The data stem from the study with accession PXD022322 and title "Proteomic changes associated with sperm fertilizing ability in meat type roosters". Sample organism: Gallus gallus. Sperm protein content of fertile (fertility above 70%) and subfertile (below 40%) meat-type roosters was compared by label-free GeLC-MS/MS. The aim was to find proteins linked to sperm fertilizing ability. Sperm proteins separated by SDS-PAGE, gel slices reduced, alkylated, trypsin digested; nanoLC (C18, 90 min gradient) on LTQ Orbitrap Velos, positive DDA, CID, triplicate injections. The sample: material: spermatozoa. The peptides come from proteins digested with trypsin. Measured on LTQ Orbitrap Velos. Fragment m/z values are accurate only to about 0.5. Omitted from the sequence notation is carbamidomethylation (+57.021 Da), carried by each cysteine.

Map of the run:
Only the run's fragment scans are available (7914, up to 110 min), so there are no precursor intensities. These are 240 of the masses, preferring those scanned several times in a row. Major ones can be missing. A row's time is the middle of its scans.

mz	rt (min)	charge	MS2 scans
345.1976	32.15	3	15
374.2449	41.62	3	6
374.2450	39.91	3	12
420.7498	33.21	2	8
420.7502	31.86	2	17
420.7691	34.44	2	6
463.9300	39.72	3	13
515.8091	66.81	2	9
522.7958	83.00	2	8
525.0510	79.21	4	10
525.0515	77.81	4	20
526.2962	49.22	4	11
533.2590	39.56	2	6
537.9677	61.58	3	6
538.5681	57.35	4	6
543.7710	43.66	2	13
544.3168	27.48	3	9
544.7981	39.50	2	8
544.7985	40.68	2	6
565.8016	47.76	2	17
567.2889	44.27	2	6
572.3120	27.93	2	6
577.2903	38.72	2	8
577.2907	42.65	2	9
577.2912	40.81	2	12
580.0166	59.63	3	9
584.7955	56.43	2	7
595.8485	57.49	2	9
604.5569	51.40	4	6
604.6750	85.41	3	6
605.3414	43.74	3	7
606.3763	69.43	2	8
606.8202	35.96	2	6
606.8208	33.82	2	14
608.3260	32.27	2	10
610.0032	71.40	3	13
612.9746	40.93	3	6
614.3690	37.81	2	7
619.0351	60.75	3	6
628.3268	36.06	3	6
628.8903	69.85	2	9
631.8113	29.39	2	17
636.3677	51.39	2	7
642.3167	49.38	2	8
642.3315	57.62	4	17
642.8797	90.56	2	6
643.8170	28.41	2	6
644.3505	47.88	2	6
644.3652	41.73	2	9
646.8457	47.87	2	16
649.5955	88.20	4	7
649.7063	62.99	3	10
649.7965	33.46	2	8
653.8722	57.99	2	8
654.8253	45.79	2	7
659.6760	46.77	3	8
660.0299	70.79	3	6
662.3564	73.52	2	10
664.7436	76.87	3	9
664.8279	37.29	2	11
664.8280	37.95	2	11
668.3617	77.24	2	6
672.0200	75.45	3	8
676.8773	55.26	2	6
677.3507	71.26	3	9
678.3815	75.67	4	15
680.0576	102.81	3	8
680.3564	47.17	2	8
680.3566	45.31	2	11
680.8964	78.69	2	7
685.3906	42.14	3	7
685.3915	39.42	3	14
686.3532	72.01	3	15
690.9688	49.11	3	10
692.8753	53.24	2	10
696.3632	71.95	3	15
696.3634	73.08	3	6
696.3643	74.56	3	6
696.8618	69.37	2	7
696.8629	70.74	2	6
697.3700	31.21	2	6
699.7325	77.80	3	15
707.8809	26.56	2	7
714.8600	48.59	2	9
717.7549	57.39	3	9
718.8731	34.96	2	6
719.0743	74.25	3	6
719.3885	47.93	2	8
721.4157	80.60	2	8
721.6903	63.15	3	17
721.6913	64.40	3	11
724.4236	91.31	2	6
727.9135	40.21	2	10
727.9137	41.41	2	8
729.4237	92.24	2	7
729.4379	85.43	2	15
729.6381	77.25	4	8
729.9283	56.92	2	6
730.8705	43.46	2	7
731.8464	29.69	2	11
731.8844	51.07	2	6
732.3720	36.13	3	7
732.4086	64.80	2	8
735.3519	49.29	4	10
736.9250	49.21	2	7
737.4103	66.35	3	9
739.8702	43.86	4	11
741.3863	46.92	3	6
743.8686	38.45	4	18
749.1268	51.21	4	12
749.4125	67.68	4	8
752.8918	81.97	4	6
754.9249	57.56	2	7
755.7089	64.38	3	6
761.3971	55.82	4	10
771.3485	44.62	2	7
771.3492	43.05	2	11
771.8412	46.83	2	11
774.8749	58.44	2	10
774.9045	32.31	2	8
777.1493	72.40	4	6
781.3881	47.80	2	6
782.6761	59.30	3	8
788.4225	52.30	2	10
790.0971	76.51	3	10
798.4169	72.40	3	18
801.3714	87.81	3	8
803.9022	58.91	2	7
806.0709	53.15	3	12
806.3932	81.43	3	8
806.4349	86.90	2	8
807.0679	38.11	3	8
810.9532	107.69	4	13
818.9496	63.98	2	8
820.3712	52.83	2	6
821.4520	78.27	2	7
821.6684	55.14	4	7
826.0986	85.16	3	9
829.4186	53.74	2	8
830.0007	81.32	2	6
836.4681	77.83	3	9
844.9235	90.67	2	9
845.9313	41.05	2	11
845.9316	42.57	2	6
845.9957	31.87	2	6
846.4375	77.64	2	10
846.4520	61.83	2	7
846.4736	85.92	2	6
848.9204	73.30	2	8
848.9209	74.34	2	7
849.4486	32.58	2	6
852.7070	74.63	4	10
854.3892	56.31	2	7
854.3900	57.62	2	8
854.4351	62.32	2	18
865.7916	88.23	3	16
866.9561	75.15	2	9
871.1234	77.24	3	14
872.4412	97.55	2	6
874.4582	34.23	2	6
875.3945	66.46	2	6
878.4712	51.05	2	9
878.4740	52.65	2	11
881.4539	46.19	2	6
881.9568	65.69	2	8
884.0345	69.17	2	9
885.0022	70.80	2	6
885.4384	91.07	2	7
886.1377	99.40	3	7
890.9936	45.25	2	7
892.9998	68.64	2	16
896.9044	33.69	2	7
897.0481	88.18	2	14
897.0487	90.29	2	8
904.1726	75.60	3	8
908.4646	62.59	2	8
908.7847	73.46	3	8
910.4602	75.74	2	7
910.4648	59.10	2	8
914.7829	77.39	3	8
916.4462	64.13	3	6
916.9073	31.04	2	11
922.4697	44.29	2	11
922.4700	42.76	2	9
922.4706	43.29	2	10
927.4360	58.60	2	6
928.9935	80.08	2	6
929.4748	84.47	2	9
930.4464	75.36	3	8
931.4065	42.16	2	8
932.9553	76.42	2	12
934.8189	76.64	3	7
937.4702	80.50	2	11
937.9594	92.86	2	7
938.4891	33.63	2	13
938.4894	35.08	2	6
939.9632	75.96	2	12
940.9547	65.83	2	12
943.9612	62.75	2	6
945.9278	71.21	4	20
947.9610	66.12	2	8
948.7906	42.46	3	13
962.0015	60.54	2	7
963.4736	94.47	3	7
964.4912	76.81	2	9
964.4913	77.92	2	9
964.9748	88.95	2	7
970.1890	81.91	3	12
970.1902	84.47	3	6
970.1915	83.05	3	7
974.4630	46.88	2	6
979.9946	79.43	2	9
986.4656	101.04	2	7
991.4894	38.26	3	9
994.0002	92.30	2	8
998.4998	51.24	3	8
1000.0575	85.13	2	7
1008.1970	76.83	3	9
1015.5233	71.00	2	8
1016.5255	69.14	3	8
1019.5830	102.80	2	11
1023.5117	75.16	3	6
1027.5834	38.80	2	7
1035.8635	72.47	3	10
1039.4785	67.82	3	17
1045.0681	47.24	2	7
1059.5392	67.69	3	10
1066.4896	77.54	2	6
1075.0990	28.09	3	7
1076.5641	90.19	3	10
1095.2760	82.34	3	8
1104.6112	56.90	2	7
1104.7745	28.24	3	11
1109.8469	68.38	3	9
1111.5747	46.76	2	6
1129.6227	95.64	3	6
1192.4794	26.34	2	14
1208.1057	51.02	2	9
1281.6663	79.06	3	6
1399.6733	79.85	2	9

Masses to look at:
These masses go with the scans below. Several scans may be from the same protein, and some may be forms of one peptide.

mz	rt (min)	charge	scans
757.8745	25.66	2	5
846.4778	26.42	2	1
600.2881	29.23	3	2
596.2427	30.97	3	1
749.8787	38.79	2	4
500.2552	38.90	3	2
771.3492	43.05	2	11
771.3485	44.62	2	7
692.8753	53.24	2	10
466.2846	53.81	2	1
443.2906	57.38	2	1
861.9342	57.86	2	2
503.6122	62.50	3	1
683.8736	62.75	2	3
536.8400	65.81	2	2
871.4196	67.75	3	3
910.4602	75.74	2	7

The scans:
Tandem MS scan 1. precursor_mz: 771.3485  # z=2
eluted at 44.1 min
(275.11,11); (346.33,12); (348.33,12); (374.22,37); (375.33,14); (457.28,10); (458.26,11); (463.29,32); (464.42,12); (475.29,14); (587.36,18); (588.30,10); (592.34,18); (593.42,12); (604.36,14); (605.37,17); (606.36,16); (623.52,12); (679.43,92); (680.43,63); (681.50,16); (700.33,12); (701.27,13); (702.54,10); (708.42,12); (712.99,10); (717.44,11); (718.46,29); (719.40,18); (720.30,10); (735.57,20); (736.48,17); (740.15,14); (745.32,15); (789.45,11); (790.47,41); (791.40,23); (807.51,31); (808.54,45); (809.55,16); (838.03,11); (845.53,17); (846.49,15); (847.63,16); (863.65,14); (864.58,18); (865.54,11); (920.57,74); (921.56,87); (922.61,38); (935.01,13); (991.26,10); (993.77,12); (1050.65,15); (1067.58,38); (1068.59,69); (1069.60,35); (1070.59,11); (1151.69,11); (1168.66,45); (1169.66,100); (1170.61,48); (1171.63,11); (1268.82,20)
Match: CNVTFLQSEDGSGK - very high, 99%
Fragment assignments: b2 275.11; a3 346.33; y4 348.33; b3 374.22; b4-H2O 457.28; b4-NH3 458.26; y5 463.29; y5 iso1 464.42; b4 475.29; y6 592.34; b5-H2O 604.36; b5-NH3 605.37; y7 679.43; b6-H2O 717.44; b6-NH3 718.46; b6 735.57; y8-H2O 789.45; y8-NH3 790.47; y8-NH3 iso1 791.40; y8 807.51; b7-H2O 845.53; b7 863.65; y9 920.57; y10 1067.58; y11 1168.66

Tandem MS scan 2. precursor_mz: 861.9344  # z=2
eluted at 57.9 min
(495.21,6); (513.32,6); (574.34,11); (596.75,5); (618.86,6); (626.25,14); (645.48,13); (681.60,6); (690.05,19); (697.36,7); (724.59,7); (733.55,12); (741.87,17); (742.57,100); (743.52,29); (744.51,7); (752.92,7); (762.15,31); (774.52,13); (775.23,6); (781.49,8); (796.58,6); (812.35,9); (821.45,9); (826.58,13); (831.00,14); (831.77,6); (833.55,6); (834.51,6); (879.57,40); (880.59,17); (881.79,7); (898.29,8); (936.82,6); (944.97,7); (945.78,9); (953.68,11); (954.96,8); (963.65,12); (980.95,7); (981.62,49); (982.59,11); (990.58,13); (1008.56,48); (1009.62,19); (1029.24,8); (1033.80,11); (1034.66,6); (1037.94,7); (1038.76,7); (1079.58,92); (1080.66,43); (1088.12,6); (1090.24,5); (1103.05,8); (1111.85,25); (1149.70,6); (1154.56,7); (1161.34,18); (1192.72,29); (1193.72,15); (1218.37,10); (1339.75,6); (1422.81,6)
Match: SLGSWLAEHPACLGPK - very high, 99%
Fragment assignments: b5-H2O 513.32; y5 574.34; y6 645.48; y12++ 690.05; b7-H2O 697.36; y13++ 733.55; y7 742.57; y7 iso1 743.52; y14++ 762.15; b8-H2O 826.58; y8 879.57; y8 iso1 880.59; b9-H2O 963.65; b9 981.62; b9 iso1 982.59; y9-H2O 990.58; y9 1008.56; y9 iso1 1009.62; y10 1079.58; y10 iso1 1080.66; b11 1149.70; y11 1192.72; y11 iso1 1193.72; b13 1422.81

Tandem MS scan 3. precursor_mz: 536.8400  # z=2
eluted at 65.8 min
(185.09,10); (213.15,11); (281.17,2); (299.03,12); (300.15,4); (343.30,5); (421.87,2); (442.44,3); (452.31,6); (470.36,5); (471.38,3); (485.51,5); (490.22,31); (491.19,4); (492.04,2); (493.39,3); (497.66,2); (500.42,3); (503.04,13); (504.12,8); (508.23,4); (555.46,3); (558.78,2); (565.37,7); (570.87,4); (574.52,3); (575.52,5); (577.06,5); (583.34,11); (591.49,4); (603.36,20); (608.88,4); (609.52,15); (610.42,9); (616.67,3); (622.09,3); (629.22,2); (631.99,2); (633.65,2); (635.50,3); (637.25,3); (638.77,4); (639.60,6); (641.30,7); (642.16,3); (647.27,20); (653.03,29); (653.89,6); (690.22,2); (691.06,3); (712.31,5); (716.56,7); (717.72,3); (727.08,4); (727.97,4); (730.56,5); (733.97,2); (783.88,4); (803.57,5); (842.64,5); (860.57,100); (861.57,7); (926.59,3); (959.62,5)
Match: IVGSILFPVK - very high, 99%
Fragment assignments: a2 185.09; b2 213.15; y3 343.30; b5-H2O 452.31; b5 470.36; y4 490.22; y4 iso1 491.19; b6-H2O 565.37; b6 583.34; y5 603.36; y6 716.56; y6 iso1 717.72; b7 730.56; y7 803.57; y8 860.57; y8 iso1 861.57; b9 926.59; y9 959.62

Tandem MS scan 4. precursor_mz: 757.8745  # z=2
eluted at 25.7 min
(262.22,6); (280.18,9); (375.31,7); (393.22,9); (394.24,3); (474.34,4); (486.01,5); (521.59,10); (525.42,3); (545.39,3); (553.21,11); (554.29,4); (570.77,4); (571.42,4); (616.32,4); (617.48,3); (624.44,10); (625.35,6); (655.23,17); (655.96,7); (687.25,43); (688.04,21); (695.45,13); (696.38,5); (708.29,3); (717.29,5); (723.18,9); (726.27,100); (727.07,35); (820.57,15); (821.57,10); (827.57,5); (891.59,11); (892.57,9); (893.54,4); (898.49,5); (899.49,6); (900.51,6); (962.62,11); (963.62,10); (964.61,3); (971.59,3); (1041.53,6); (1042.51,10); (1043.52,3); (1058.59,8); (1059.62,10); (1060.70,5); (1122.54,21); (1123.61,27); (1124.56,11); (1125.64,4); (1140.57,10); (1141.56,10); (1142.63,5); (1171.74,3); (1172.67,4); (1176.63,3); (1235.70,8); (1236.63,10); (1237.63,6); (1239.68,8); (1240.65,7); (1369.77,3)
Match: AAHLCAAGM[Oxidation]AAVVEK - very high, 99%
Fragment assignments: b3-H2O 262.22; b3 280.18; b4 393.22; b4 iso1 394.24; y4 474.34; b11++ 521.59; a5 525.42; y5 545.39; b6 624.44; y13++ 687.25; b7 695.45; b7 iso1 696.38; y8 820.57; y8 iso1 821.57; y9 891.59; b9 899.49; y10 962.62; b11 1041.53; y11 1122.54; b12 1140.57; y12 1235.70; b13 1239.68; b13 iso1 1240.65

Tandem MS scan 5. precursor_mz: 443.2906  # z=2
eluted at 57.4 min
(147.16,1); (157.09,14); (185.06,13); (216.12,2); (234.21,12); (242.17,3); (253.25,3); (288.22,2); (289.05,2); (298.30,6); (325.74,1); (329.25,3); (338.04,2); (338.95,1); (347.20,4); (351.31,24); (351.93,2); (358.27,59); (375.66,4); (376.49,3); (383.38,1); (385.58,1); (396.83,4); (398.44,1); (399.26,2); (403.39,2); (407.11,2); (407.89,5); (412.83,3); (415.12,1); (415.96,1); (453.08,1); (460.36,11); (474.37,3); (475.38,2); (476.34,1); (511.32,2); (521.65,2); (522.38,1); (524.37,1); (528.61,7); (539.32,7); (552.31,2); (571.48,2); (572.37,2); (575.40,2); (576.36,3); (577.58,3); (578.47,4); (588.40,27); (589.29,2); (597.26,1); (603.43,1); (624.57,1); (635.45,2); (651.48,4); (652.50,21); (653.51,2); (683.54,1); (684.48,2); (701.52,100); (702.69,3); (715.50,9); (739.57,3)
Match: ALLQILSK - very high, 99%
Fragment assignments: a2 157.09; b2 185.06; y2 234.21; b3 298.30; y3-H2O 329.25; y3 347.20; y6++ 351.31; y7++ 407.89; y4 460.36; b5 539.32; y5 588.40; y5 iso1 589.29; b6-NH3 635.45; b6 652.50; b6 iso1 653.51; y6-NH3 684.48; y6 701.52; y6 iso1 702.69; b7 739.57

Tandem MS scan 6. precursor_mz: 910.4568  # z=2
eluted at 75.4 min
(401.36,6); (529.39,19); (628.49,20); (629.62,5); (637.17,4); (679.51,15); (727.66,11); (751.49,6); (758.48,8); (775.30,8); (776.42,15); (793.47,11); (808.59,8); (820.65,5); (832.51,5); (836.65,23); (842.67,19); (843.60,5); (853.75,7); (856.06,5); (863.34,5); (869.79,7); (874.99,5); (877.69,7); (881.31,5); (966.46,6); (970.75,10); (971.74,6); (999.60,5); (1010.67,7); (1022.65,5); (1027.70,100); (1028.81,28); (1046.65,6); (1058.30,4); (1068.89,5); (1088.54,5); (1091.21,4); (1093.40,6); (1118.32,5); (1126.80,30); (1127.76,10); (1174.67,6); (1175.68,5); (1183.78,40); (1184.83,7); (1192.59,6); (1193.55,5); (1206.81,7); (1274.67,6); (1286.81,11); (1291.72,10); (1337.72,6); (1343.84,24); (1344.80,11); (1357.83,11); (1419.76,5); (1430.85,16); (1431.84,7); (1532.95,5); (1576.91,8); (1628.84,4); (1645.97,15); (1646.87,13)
Match: GFNASGCVGQDVVQLLR - very high, 99%
Fragment assignments: y3 401.36; y4 529.39; y5 628.49; y5 iso1 629.62; y6 727.66; y14++ 751.49; b8-H2O 775.30; b8-NH3 776.42; b8 793.47; y15++ 808.59; b9-H2O 832.51; y7 842.67; y7 iso1 843.60; y8 970.75; y8 iso1 971.74; y9-NH3 1010.67; y9 1027.70; y9 iso1 1028.81; y10 1126.80; y10 iso1 1127.76; b12-H2O 1174.67; b12 1192.59; b12 iso1 1193.55; b13-NH3 1274.67; y11 1286.81; b13 1291.72; y12 1343.84; y12 iso1 1344.80; b14 1419.76; y13 1430.85; y13 iso1 1431.84; b15 1532.95; b16-NH3 1628.84; b16 1645.97; b16 iso1 1646.87

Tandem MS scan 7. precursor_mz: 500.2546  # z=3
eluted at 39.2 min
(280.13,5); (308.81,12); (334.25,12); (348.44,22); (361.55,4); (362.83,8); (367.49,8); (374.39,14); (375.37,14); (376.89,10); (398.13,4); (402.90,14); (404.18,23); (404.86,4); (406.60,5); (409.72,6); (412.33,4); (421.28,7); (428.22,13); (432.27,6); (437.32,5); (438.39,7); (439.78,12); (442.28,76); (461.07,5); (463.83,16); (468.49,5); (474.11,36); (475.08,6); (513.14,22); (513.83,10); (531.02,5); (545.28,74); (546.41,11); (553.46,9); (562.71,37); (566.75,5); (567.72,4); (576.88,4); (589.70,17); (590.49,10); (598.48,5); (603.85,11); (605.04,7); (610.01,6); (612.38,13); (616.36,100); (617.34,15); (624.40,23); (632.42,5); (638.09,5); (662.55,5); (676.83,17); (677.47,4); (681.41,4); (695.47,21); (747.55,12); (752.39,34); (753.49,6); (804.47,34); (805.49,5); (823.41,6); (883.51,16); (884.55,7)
Against scan 4, this peptide measures about 15.99 Da lighter. The peaks in common include that scan's b3, b6, b7 and y5. Shifted by that mass: that scan's b9 to 883.51, y8 to 804.47.
Match: AAHLCAAGMAAVVEK - very high, 99%
Fragment assignments: b3 280.13; y6++ 308.81; b7++ 348.44; y7++ 374.39; y3 375.37; b8++ 376.89; y8++ 402.90; y9++ 438.39; b9++ 442.28; y10++ or y4 474.11; y5 545.28; y5 iso1 546.41; b5 553.46; b12++ 562.71; y6-H2O 598.48; b13++ 612.38; y6 616.36; y6 iso1 617.34; b6 624.40; b14++ 676.83; b7 695.47; y7 747.55; b8 752.39; b8 iso1 753.49; y8 804.47; y8 iso1 805.49; b9 883.51; b9 iso1 884.55

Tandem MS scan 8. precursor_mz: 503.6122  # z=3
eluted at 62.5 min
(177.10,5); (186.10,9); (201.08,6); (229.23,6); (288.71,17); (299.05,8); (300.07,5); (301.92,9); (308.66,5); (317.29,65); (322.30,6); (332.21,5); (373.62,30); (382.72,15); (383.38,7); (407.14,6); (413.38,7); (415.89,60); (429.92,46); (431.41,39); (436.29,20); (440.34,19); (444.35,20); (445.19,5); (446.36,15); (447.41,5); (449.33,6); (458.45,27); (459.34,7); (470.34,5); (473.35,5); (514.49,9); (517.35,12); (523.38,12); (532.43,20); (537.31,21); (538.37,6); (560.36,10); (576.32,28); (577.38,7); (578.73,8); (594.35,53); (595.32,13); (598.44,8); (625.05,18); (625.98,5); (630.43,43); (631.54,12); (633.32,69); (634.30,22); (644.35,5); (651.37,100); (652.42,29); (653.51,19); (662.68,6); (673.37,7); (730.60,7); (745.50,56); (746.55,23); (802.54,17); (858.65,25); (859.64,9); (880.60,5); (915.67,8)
Match: GKFLALDLGGTNFR - very high, 99%
Fragment assignments: b2 186.10; y2 322.30; y7++ 382.72; b8++ 429.92; y8-H2O++ 431.41; y3 436.29; y8++ 440.34; b4 446.36; b4 iso1 447.41; b9-H2O++ 449.33; b9++ 458.45; b5 517.35; y10-H2O++ 523.38; y10++ 532.43; y4 537.31; y4 iso1 538.37; y5-H2O 576.32; y5 594.35; y5 iso1 595.32; b6 630.43; b6 iso1 631.54; y6-H2O 633.32; y6 651.37; y6 iso1 652.42; y12++ 662.68; b7 745.50; b7 iso1 746.55; b8 858.65; b8 iso1 859.64; b9 915.67

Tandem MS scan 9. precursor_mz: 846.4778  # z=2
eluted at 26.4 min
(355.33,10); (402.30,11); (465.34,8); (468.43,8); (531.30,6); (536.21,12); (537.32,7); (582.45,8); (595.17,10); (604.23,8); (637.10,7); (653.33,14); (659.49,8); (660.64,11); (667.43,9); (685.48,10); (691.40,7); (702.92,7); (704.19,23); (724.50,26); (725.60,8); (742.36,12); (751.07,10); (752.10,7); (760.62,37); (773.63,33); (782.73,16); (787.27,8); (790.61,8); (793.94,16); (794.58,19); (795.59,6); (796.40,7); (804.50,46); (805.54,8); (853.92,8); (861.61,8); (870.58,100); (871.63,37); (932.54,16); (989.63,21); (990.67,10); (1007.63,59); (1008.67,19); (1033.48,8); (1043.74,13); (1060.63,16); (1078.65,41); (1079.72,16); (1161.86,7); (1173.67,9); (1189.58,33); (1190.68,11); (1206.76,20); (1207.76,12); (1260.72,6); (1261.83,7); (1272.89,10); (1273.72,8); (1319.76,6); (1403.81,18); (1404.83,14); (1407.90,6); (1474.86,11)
Match: TALSIQAHPNKELAAK - very high, 99%
Fragment assignments: b4-H2O 355.33; y4 402.30; b5-H2O 468.43; y5 531.30; y6 659.49; y12++ 660.64; b7-H2O 667.43; b7 685.48; y13++ 704.19; y14++ 760.62; y7 or b15++ 773.63; b8-H2O 804.50; b8-H2O iso1 805.54; y8 870.58; y8 iso1 871.63; y9-H2O 989.63; y9-H2O iso1 990.67; y9 1007.63; y9 iso1 1008.67; b10 1033.48; y10-H2O 1060.63; y10 1078.65; y10 iso1 1079.72; b11 1161.86; y11 1206.76; y11 iso1 1207.76; y12 1319.76; b13 1403.81; b13 iso1 1404.83; b14 1474.86

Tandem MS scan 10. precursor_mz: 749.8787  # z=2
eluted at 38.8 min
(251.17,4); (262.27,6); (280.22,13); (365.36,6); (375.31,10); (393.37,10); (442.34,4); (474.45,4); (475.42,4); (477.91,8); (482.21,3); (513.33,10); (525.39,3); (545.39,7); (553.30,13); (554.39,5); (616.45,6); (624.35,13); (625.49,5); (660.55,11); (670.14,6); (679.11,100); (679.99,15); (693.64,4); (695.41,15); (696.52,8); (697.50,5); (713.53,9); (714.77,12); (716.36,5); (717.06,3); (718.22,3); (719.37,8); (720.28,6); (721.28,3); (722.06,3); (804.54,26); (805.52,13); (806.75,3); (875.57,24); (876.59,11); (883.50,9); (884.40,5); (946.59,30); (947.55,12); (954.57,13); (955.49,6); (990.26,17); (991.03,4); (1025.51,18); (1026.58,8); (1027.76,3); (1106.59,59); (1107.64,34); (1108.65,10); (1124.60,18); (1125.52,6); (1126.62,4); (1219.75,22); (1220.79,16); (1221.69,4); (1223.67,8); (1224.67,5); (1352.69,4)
Same neutral mass as scan 7, in a different charge state and at about the same time. Recurring here: that scan's b3, b5, b6, b7, b9, y5, y6 and y8.
Match: AAHLCAAGMAAVVEK - very high, 99%
Fragment assignments: b3-H2O 262.27; b3 280.22; y3 or b4-H2O 375.31; b4 393.37; y4 474.45; b10++ 477.91; b11++ 513.33; a5 525.39; y5 545.39; b5 553.30; b5 iso1 554.39; y6 616.45; b6 624.35; b6 iso1 625.49; y13++ 679.11; b7 695.41; b7 iso1 696.52; y14++ 714.77; y8 804.54; y8 iso1 805.52; y9 875.57; y9 iso1 876.59; b9 883.50; b9 iso1 884.40; y10 946.59; y10 iso1 947.55; b10 954.57; b10 iso1 955.49; b11 1025.51; b11 iso1 1026.58; y11 1106.59; y11 iso1 1107.64; b12 1124.60; b12 iso1 1125.52; y12 1219.75; y12 iso1 1220.79; b13 1223.67; b13 iso1 1224.67; b14 1352.69

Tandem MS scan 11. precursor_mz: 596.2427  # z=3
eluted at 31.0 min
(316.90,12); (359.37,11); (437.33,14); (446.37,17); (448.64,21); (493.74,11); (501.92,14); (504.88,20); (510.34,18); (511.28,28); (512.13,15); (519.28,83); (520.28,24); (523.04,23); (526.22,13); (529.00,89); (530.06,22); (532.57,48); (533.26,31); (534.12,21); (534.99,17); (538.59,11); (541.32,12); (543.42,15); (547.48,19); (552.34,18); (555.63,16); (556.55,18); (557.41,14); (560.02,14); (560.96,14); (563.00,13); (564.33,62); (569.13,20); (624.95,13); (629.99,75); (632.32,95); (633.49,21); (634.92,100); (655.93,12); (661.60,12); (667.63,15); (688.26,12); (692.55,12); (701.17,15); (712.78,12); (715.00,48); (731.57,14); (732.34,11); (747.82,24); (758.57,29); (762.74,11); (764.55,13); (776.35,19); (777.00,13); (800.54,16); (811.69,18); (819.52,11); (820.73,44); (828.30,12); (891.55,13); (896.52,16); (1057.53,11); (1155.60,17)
Match: HPDCPECCVICSPR - very high, 99%
Fragment assignments: y5++ 316.90; y3 359.37; y7++ 446.37; b7++ 448.64; b4 510.34; y4 519.28; y4 iso1 520.28; y8++ 526.22; b8++ 529.00; y5 632.32; y5 iso1 633.49; b10++ 634.92; b11++ 715.00; y6 731.57; b12++ 758.57; y12++ 777.00; y7 891.55

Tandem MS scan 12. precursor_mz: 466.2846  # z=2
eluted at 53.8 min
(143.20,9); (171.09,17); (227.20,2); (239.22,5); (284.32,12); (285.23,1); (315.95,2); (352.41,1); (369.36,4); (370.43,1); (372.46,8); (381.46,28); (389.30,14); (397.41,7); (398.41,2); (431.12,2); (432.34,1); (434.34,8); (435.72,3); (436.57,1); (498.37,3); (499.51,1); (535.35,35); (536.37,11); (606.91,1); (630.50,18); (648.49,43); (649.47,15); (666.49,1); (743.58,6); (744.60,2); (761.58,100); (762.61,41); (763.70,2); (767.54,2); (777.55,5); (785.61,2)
Match: AVLLTWTK - very high, 99%
Fragment assignments: a2 143.20; b2 171.09; b3 284.32; a4 369.36; y6-H2O++ 372.46; y6++ 381.46; b4 397.41; b4 iso1 398.41; y7++ 431.12; y3 434.34; b5 498.37; b5 iso1 499.51; y4 535.35; y4 iso1 536.37; y5-H2O 630.50; y5 648.49; y5 iso1 649.47; b6-H2O 666.49; y6-H2O 743.58; y6 761.58; y6 iso1 762.61; b7-H2O 767.54

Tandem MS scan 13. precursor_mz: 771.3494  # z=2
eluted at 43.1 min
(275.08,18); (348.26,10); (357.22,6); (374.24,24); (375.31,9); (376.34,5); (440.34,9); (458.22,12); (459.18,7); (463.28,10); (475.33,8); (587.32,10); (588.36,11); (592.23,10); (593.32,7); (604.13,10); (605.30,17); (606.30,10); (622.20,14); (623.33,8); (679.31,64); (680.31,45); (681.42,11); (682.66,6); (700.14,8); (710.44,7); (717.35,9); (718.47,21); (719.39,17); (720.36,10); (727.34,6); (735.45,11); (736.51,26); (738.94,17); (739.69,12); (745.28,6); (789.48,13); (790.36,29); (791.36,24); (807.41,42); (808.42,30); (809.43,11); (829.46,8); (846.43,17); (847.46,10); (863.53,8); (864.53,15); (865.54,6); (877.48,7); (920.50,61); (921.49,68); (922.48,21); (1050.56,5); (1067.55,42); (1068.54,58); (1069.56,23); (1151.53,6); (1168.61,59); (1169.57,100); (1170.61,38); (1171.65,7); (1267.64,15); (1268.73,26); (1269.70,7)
The same precursor as scan 1. The peaks in common include scan 1's y4, y5, y6, y7, y8, y9, y10 and y11.
Match: CNVTFLQSEDGSGK - very high, 99%
Fragment assignments: b2 275.08; y4 348.26; b3-NH3 357.22; b3 374.24; b4-NH3 458.22; y5 463.28; b4 475.33; y6 592.23; b5-NH3 605.30; b5 622.20; y7 679.31; b6-H2O 717.35; b6-NH3 718.47; b6 735.45; y8-NH3 790.36; y8 807.41; b7-NH3 846.43; b7-NH3 iso1 847.46; b7 863.53; y9 920.50; y10-NH3 1050.56; y10 1067.55; y11-NH3 1151.53; y11 1168.61; y12 1267.64

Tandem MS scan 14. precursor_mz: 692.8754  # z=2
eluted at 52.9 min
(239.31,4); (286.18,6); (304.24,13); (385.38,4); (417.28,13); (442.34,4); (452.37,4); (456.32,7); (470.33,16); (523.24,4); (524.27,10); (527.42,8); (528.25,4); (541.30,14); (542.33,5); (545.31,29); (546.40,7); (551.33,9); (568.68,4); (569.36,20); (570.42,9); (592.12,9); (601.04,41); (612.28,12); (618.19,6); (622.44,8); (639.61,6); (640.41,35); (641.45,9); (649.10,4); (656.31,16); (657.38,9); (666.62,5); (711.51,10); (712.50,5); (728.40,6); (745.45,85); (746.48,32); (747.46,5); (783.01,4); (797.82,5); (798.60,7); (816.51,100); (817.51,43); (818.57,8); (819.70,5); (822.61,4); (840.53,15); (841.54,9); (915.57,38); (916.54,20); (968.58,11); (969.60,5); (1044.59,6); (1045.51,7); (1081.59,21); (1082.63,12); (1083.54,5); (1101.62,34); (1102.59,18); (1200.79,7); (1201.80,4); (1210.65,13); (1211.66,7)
Match: ALVGEVAAEQLER - very high, 99%
Fragment assignments: y2-H2O 286.18; y2 304.24; y3 417.28; a5 442.34; b5-H2O 452.37; b5 470.33; y4-H2O 527.42; y4 545.31; y4 iso1 546.40; b6-H2O or y10++ 551.33; b6 569.36; b6 iso1 570.42; y11++ 601.04; b7-H2O 622.44; b7 640.41; b7 iso1 641.45; y5-H2O 656.31; b8 711.51; b8 iso1 712.50; y6-NH3 728.40; y6 745.45; y6 iso1 746.48; y7-H2O 798.60; y7 816.51; y7 iso1 817.51; b9-H2O 822.61; b9 840.53; b9 iso1 841.54; y8 915.57; y8 iso1 916.54; b10 968.58; b10 iso1 969.60; y9 1044.59; b11 1081.59; b11 iso1 1082.63; y10 1101.62; y10 iso1 1102.59; y11 1200.79; y11 iso1 1201.80; b12 1210.65; b12 iso1 1211.66

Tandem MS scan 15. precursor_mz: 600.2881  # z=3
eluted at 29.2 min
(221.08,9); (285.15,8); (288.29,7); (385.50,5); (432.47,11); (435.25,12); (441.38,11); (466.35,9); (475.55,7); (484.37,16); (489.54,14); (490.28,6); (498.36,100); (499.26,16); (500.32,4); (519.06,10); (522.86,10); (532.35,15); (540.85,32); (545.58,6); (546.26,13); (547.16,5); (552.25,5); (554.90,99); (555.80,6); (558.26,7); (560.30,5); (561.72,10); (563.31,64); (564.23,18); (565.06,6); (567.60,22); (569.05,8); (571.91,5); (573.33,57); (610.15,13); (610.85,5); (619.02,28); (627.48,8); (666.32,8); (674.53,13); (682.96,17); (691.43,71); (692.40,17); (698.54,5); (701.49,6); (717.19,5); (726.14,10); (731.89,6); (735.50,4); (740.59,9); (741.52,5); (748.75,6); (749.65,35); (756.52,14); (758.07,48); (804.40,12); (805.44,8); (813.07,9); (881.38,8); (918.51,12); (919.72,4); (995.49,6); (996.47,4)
Match: M[Oxidation]HPHFSQNLQQM[Oxidation]LR - very high, 99%
Fragment assignments: b2 285.15; y2 288.29; y3 435.25; b7++ 441.38; b8++ 498.36; b9++ 554.90; y9-H2O++ 558.26; y4 563.31; y4 iso1 564.23; y9++ 567.60; b10++ 619.02; b5 666.32; b11++ 682.96; y5 691.43; y5 iso1 692.40; b12++ 756.52; y12++ 758.07; y6 804.40; y6 iso1 805.44; b13++ 813.07; b7 881.38; y7 918.51; b8 995.49; b8 iso1 996.47

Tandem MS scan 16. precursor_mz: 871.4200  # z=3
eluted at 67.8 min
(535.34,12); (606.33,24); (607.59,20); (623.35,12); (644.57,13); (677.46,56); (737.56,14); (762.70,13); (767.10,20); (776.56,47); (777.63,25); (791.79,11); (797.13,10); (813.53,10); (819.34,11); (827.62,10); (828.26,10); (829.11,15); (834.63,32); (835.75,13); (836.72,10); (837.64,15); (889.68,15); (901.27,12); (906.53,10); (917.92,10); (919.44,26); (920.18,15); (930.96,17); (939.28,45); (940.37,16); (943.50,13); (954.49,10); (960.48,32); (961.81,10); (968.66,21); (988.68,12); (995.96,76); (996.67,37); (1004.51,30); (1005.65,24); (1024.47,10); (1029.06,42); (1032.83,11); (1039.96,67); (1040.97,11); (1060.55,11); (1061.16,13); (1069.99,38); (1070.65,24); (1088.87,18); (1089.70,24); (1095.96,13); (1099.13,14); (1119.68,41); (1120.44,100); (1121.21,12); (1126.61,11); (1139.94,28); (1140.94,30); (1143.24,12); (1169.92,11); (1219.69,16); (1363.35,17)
Match: CNVTFLQ[Deamidated]SEDGSGKGAALVAAVTCR - low, 45% or CN[Deamidated]VTFLQSEDGSGKGAALVAAVTCR - very low, 35%
Too few site-determining ions to place the modification firmly.
Fragment assignments (top candidate): y4 535.34; y5 606.33; y6 677.46; y16++ 767.10; y7 776.56; y7 iso1 777.63; b15++ 791.79; y8 889.68; y19++ 939.28; y9 960.48; b19++ 968.66; y20++ 995.96; b21++ 1039.96; y21++ 1069.99; y11-H2O 1070.65; y22++ 1120.44; b23++ 1139.94; y23++ 1169.92; b24++ 1219.69

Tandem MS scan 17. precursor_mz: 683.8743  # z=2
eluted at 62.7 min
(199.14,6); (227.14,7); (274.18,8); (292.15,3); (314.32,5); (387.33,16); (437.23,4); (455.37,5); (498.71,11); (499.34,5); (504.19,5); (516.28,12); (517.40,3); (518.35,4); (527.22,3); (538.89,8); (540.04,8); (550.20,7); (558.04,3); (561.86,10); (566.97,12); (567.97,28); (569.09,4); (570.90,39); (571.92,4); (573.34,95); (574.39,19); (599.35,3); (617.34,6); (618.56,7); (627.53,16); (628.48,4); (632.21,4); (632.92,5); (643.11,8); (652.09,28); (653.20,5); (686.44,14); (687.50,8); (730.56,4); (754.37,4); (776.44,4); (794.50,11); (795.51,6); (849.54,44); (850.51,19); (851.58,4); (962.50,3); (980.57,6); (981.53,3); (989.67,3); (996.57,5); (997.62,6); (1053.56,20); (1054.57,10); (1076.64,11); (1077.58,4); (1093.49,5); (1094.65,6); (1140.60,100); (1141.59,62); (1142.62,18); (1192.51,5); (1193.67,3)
Match: LISGM[Oxidation]YLGEIVR - very high, 99%
Fragment assignments: a2 199.14; b2 227.14; y2 274.18; b3 314.32; y3 387.33; y8++ 498.71; y4-NH3 499.34; y4 516.28; y4 iso1 517.40; b5 518.35; y10-H2O++ 561.86; y10++ 570.90; y5 573.34; y5 iso1 574.39; y11++ 627.53; y6 686.44; b7-H2O 776.44; b7 794.50; b7 iso1 795.51; y7 849.54; y7 iso1 850.51; b9-H2O 962.50; b9 980.57; b9 iso1 981.53; y8 996.57; y9 1053.56; y9 iso1 1054.57; b10 1093.49; y10 1140.60; y10 iso1 1141.59; b11 1192.51; b11 iso1 1193.67

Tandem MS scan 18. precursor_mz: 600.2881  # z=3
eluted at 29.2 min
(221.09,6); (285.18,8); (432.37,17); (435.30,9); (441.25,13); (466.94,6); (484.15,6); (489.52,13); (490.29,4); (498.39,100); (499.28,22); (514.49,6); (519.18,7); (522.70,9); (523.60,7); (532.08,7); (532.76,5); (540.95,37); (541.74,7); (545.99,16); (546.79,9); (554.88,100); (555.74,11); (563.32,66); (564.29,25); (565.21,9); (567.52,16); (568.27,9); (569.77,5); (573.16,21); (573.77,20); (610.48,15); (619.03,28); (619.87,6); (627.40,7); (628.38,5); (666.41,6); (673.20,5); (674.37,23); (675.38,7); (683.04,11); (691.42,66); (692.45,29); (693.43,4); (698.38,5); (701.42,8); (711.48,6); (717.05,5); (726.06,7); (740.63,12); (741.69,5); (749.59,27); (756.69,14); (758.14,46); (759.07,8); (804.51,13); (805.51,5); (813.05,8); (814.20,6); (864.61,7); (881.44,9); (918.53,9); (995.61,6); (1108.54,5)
The same precursor as scan 15 and at about the same time. The peaks in common include scan 15's b13++, y3, y4, y5, y6, y7, y9++ and y12++.
Match: M[Oxidation]HPHFSQNLQQM[Oxidation]LR - very high, 98%
Fragment assignments: b2 285.18; b7-H2O++ 432.37; y3 435.30; b7++ 441.25; b8-H2O++ 489.52; b8++ 498.39; b4 519.18; b9++ 554.88; y4 563.32; y4 iso1 564.29; y9++ 567.52; b10++ 619.03; b5 666.41; b11++ 683.04; y5 691.42; y5 iso1 692.45; b12++ 756.69; y12++ 758.14; y6 804.51; y6 iso1 805.51; b13++ 813.05; b7 881.44; y7 918.53; b8 995.61; b9 1108.54

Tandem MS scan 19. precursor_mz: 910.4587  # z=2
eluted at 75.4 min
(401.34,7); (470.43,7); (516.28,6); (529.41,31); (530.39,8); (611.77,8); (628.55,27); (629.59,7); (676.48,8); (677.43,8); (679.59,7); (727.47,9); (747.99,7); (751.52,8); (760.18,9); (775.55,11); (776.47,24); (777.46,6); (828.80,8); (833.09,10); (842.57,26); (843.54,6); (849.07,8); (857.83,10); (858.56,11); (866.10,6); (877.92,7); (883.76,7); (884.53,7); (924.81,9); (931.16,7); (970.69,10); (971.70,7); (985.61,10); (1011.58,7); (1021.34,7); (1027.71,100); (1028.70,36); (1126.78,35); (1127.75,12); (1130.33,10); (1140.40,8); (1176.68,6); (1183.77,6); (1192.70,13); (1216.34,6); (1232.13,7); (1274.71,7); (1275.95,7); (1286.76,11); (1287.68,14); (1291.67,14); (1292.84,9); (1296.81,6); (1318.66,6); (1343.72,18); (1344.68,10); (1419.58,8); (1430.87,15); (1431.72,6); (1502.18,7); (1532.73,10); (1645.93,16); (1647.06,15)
Same precursor as scan 6 and at about the same time. Shared peaks include that scan's y7, y8, y9, y10, y11, y12, y13 and y14++.
Match: GFNASGCVGQDVVQLLR - very high, 99%
Fragment assignments: y3 401.34; b6-H2O 516.28; y4 529.41; y4 iso1 530.39; y5 628.55; y5 iso1 629.59; b7-H2O 676.48; y6 727.47; y14++ 751.52; b8-H2O 775.55; b8-NH3 776.47; b8-NH3 iso1 777.46; y7 842.57; y7 iso1 843.54; y8 970.69; y8 iso1 971.70; y9 1027.71; y9 iso1 1028.70; y10 1126.78; y10 iso1 1127.75; b12 1192.70; b13-NH3 1274.71; y11 1286.76; b13 1291.67; b13 iso1 1292.84; y12 1343.72; y12 iso1 1344.68; y13 1430.87; y13 iso1 1431.72; b15 1532.73; b16 1645.93; b16 iso1 1647.06

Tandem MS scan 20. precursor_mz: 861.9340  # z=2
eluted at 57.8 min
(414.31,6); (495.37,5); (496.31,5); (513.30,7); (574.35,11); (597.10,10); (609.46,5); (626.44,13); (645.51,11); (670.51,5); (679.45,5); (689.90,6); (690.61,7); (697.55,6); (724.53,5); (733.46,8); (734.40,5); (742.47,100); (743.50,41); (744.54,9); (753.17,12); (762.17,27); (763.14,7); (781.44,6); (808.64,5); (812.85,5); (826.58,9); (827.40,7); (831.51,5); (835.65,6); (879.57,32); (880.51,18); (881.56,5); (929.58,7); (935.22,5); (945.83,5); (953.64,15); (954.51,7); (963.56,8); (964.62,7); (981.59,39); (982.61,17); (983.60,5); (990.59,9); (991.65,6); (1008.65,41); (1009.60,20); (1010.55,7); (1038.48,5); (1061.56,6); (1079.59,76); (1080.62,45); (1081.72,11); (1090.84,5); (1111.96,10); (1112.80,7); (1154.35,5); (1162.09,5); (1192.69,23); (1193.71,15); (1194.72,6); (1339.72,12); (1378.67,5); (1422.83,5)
The same precursor as scan 2 and at about the same time. Recurring here: that scan's y7, y8, y9, y10, y11, y12++, y13++ and y14++.
Match: SLGSWLAEHPACLGPK - very high, 99%
Fragment assignments: y4 414.31; b5-H2O 513.30; y5 574.35; y11++ 597.10; b6-H2O 626.44; y6 645.51; y12++ 689.90; b7-H2O 697.55; y13++ 733.46; y7 742.47; y7 iso1 743.50; y14-H2O++ 753.17; y14++ 762.17; b8-H2O 826.58; y8 879.57; y8 iso1 880.51; b9-H2O 963.56; b9 981.59; b9 iso1 982.61; y9-H2O 990.59; y9 1008.65; y9 iso1 1009.60; y10 1079.59; y10 iso1 1080.62; y11 1192.69; y11 iso1 1193.71; b13 1422.83

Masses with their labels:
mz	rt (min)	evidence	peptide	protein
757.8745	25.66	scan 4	AAHLCAAGM[Oxidation]AAVVEK	HK3
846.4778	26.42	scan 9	TALSIQAHPNKELAAK	MPI
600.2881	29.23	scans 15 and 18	M[Oxidation]HPHFSQNLQQM[Oxidation]LR	HK3
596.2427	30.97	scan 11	HPDCPECCVICSPR	ZPBP1
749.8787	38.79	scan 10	AAHLCAAGMAAVVEK	HK3
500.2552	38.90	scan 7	AAHLCAAGMAAVVEK	HK3
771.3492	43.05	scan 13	CNVTFLQSEDGSGK	HK3
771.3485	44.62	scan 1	CNVTFLQSEDGSGK	HK3
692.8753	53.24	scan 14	ALVGEVAAEQLER	MPI
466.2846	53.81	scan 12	AVLLTWTK	HK3
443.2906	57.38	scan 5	ALLQILSK	ZPBP1
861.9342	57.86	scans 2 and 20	SLGSWLAEHPACLGPK	MPI
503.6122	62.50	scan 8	GKFLALDLGGTNFR	HK3
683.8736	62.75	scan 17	LISGM[Oxidation]YLGEIVR	HK3
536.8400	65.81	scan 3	IVGSILFPVK	ZPBP1
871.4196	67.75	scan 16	CNVTFLQ[Deamidated]SEDGSGKGAALVAAVTCR (only a guess)	HK3, if the peptide is right
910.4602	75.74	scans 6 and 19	GFNASGCVGQDVVQLLR	HK3

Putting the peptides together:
- Scans 1, 4, 6, 7, 8, 10, 12, 13, 15, 17, 18 and 19: 7 peptides of hexokinase (HK3, A0A8V0Y5M6). These scans cover residues 663-676, 748-772, 878-889, 964-978, 1001-1014 and 1020-1033 of its 1052 residues. Scan 16 may belong here too.
- Scans 2, 9, 14 and 20: 3 peptides of Mannose-6-phosphate isomerase (MPI, A0A1D5Q008). These scans cover residues 70-85, 105-120 and 169-181 of its 423 residues.
- Scans 3, 5 and 11: 3 peptides of Zona pellucida-binding protein 1 (ZPBP1, Q6Q2W4). These scans cover residues 34-43, 164-171 and 283-296 of its 320 residues.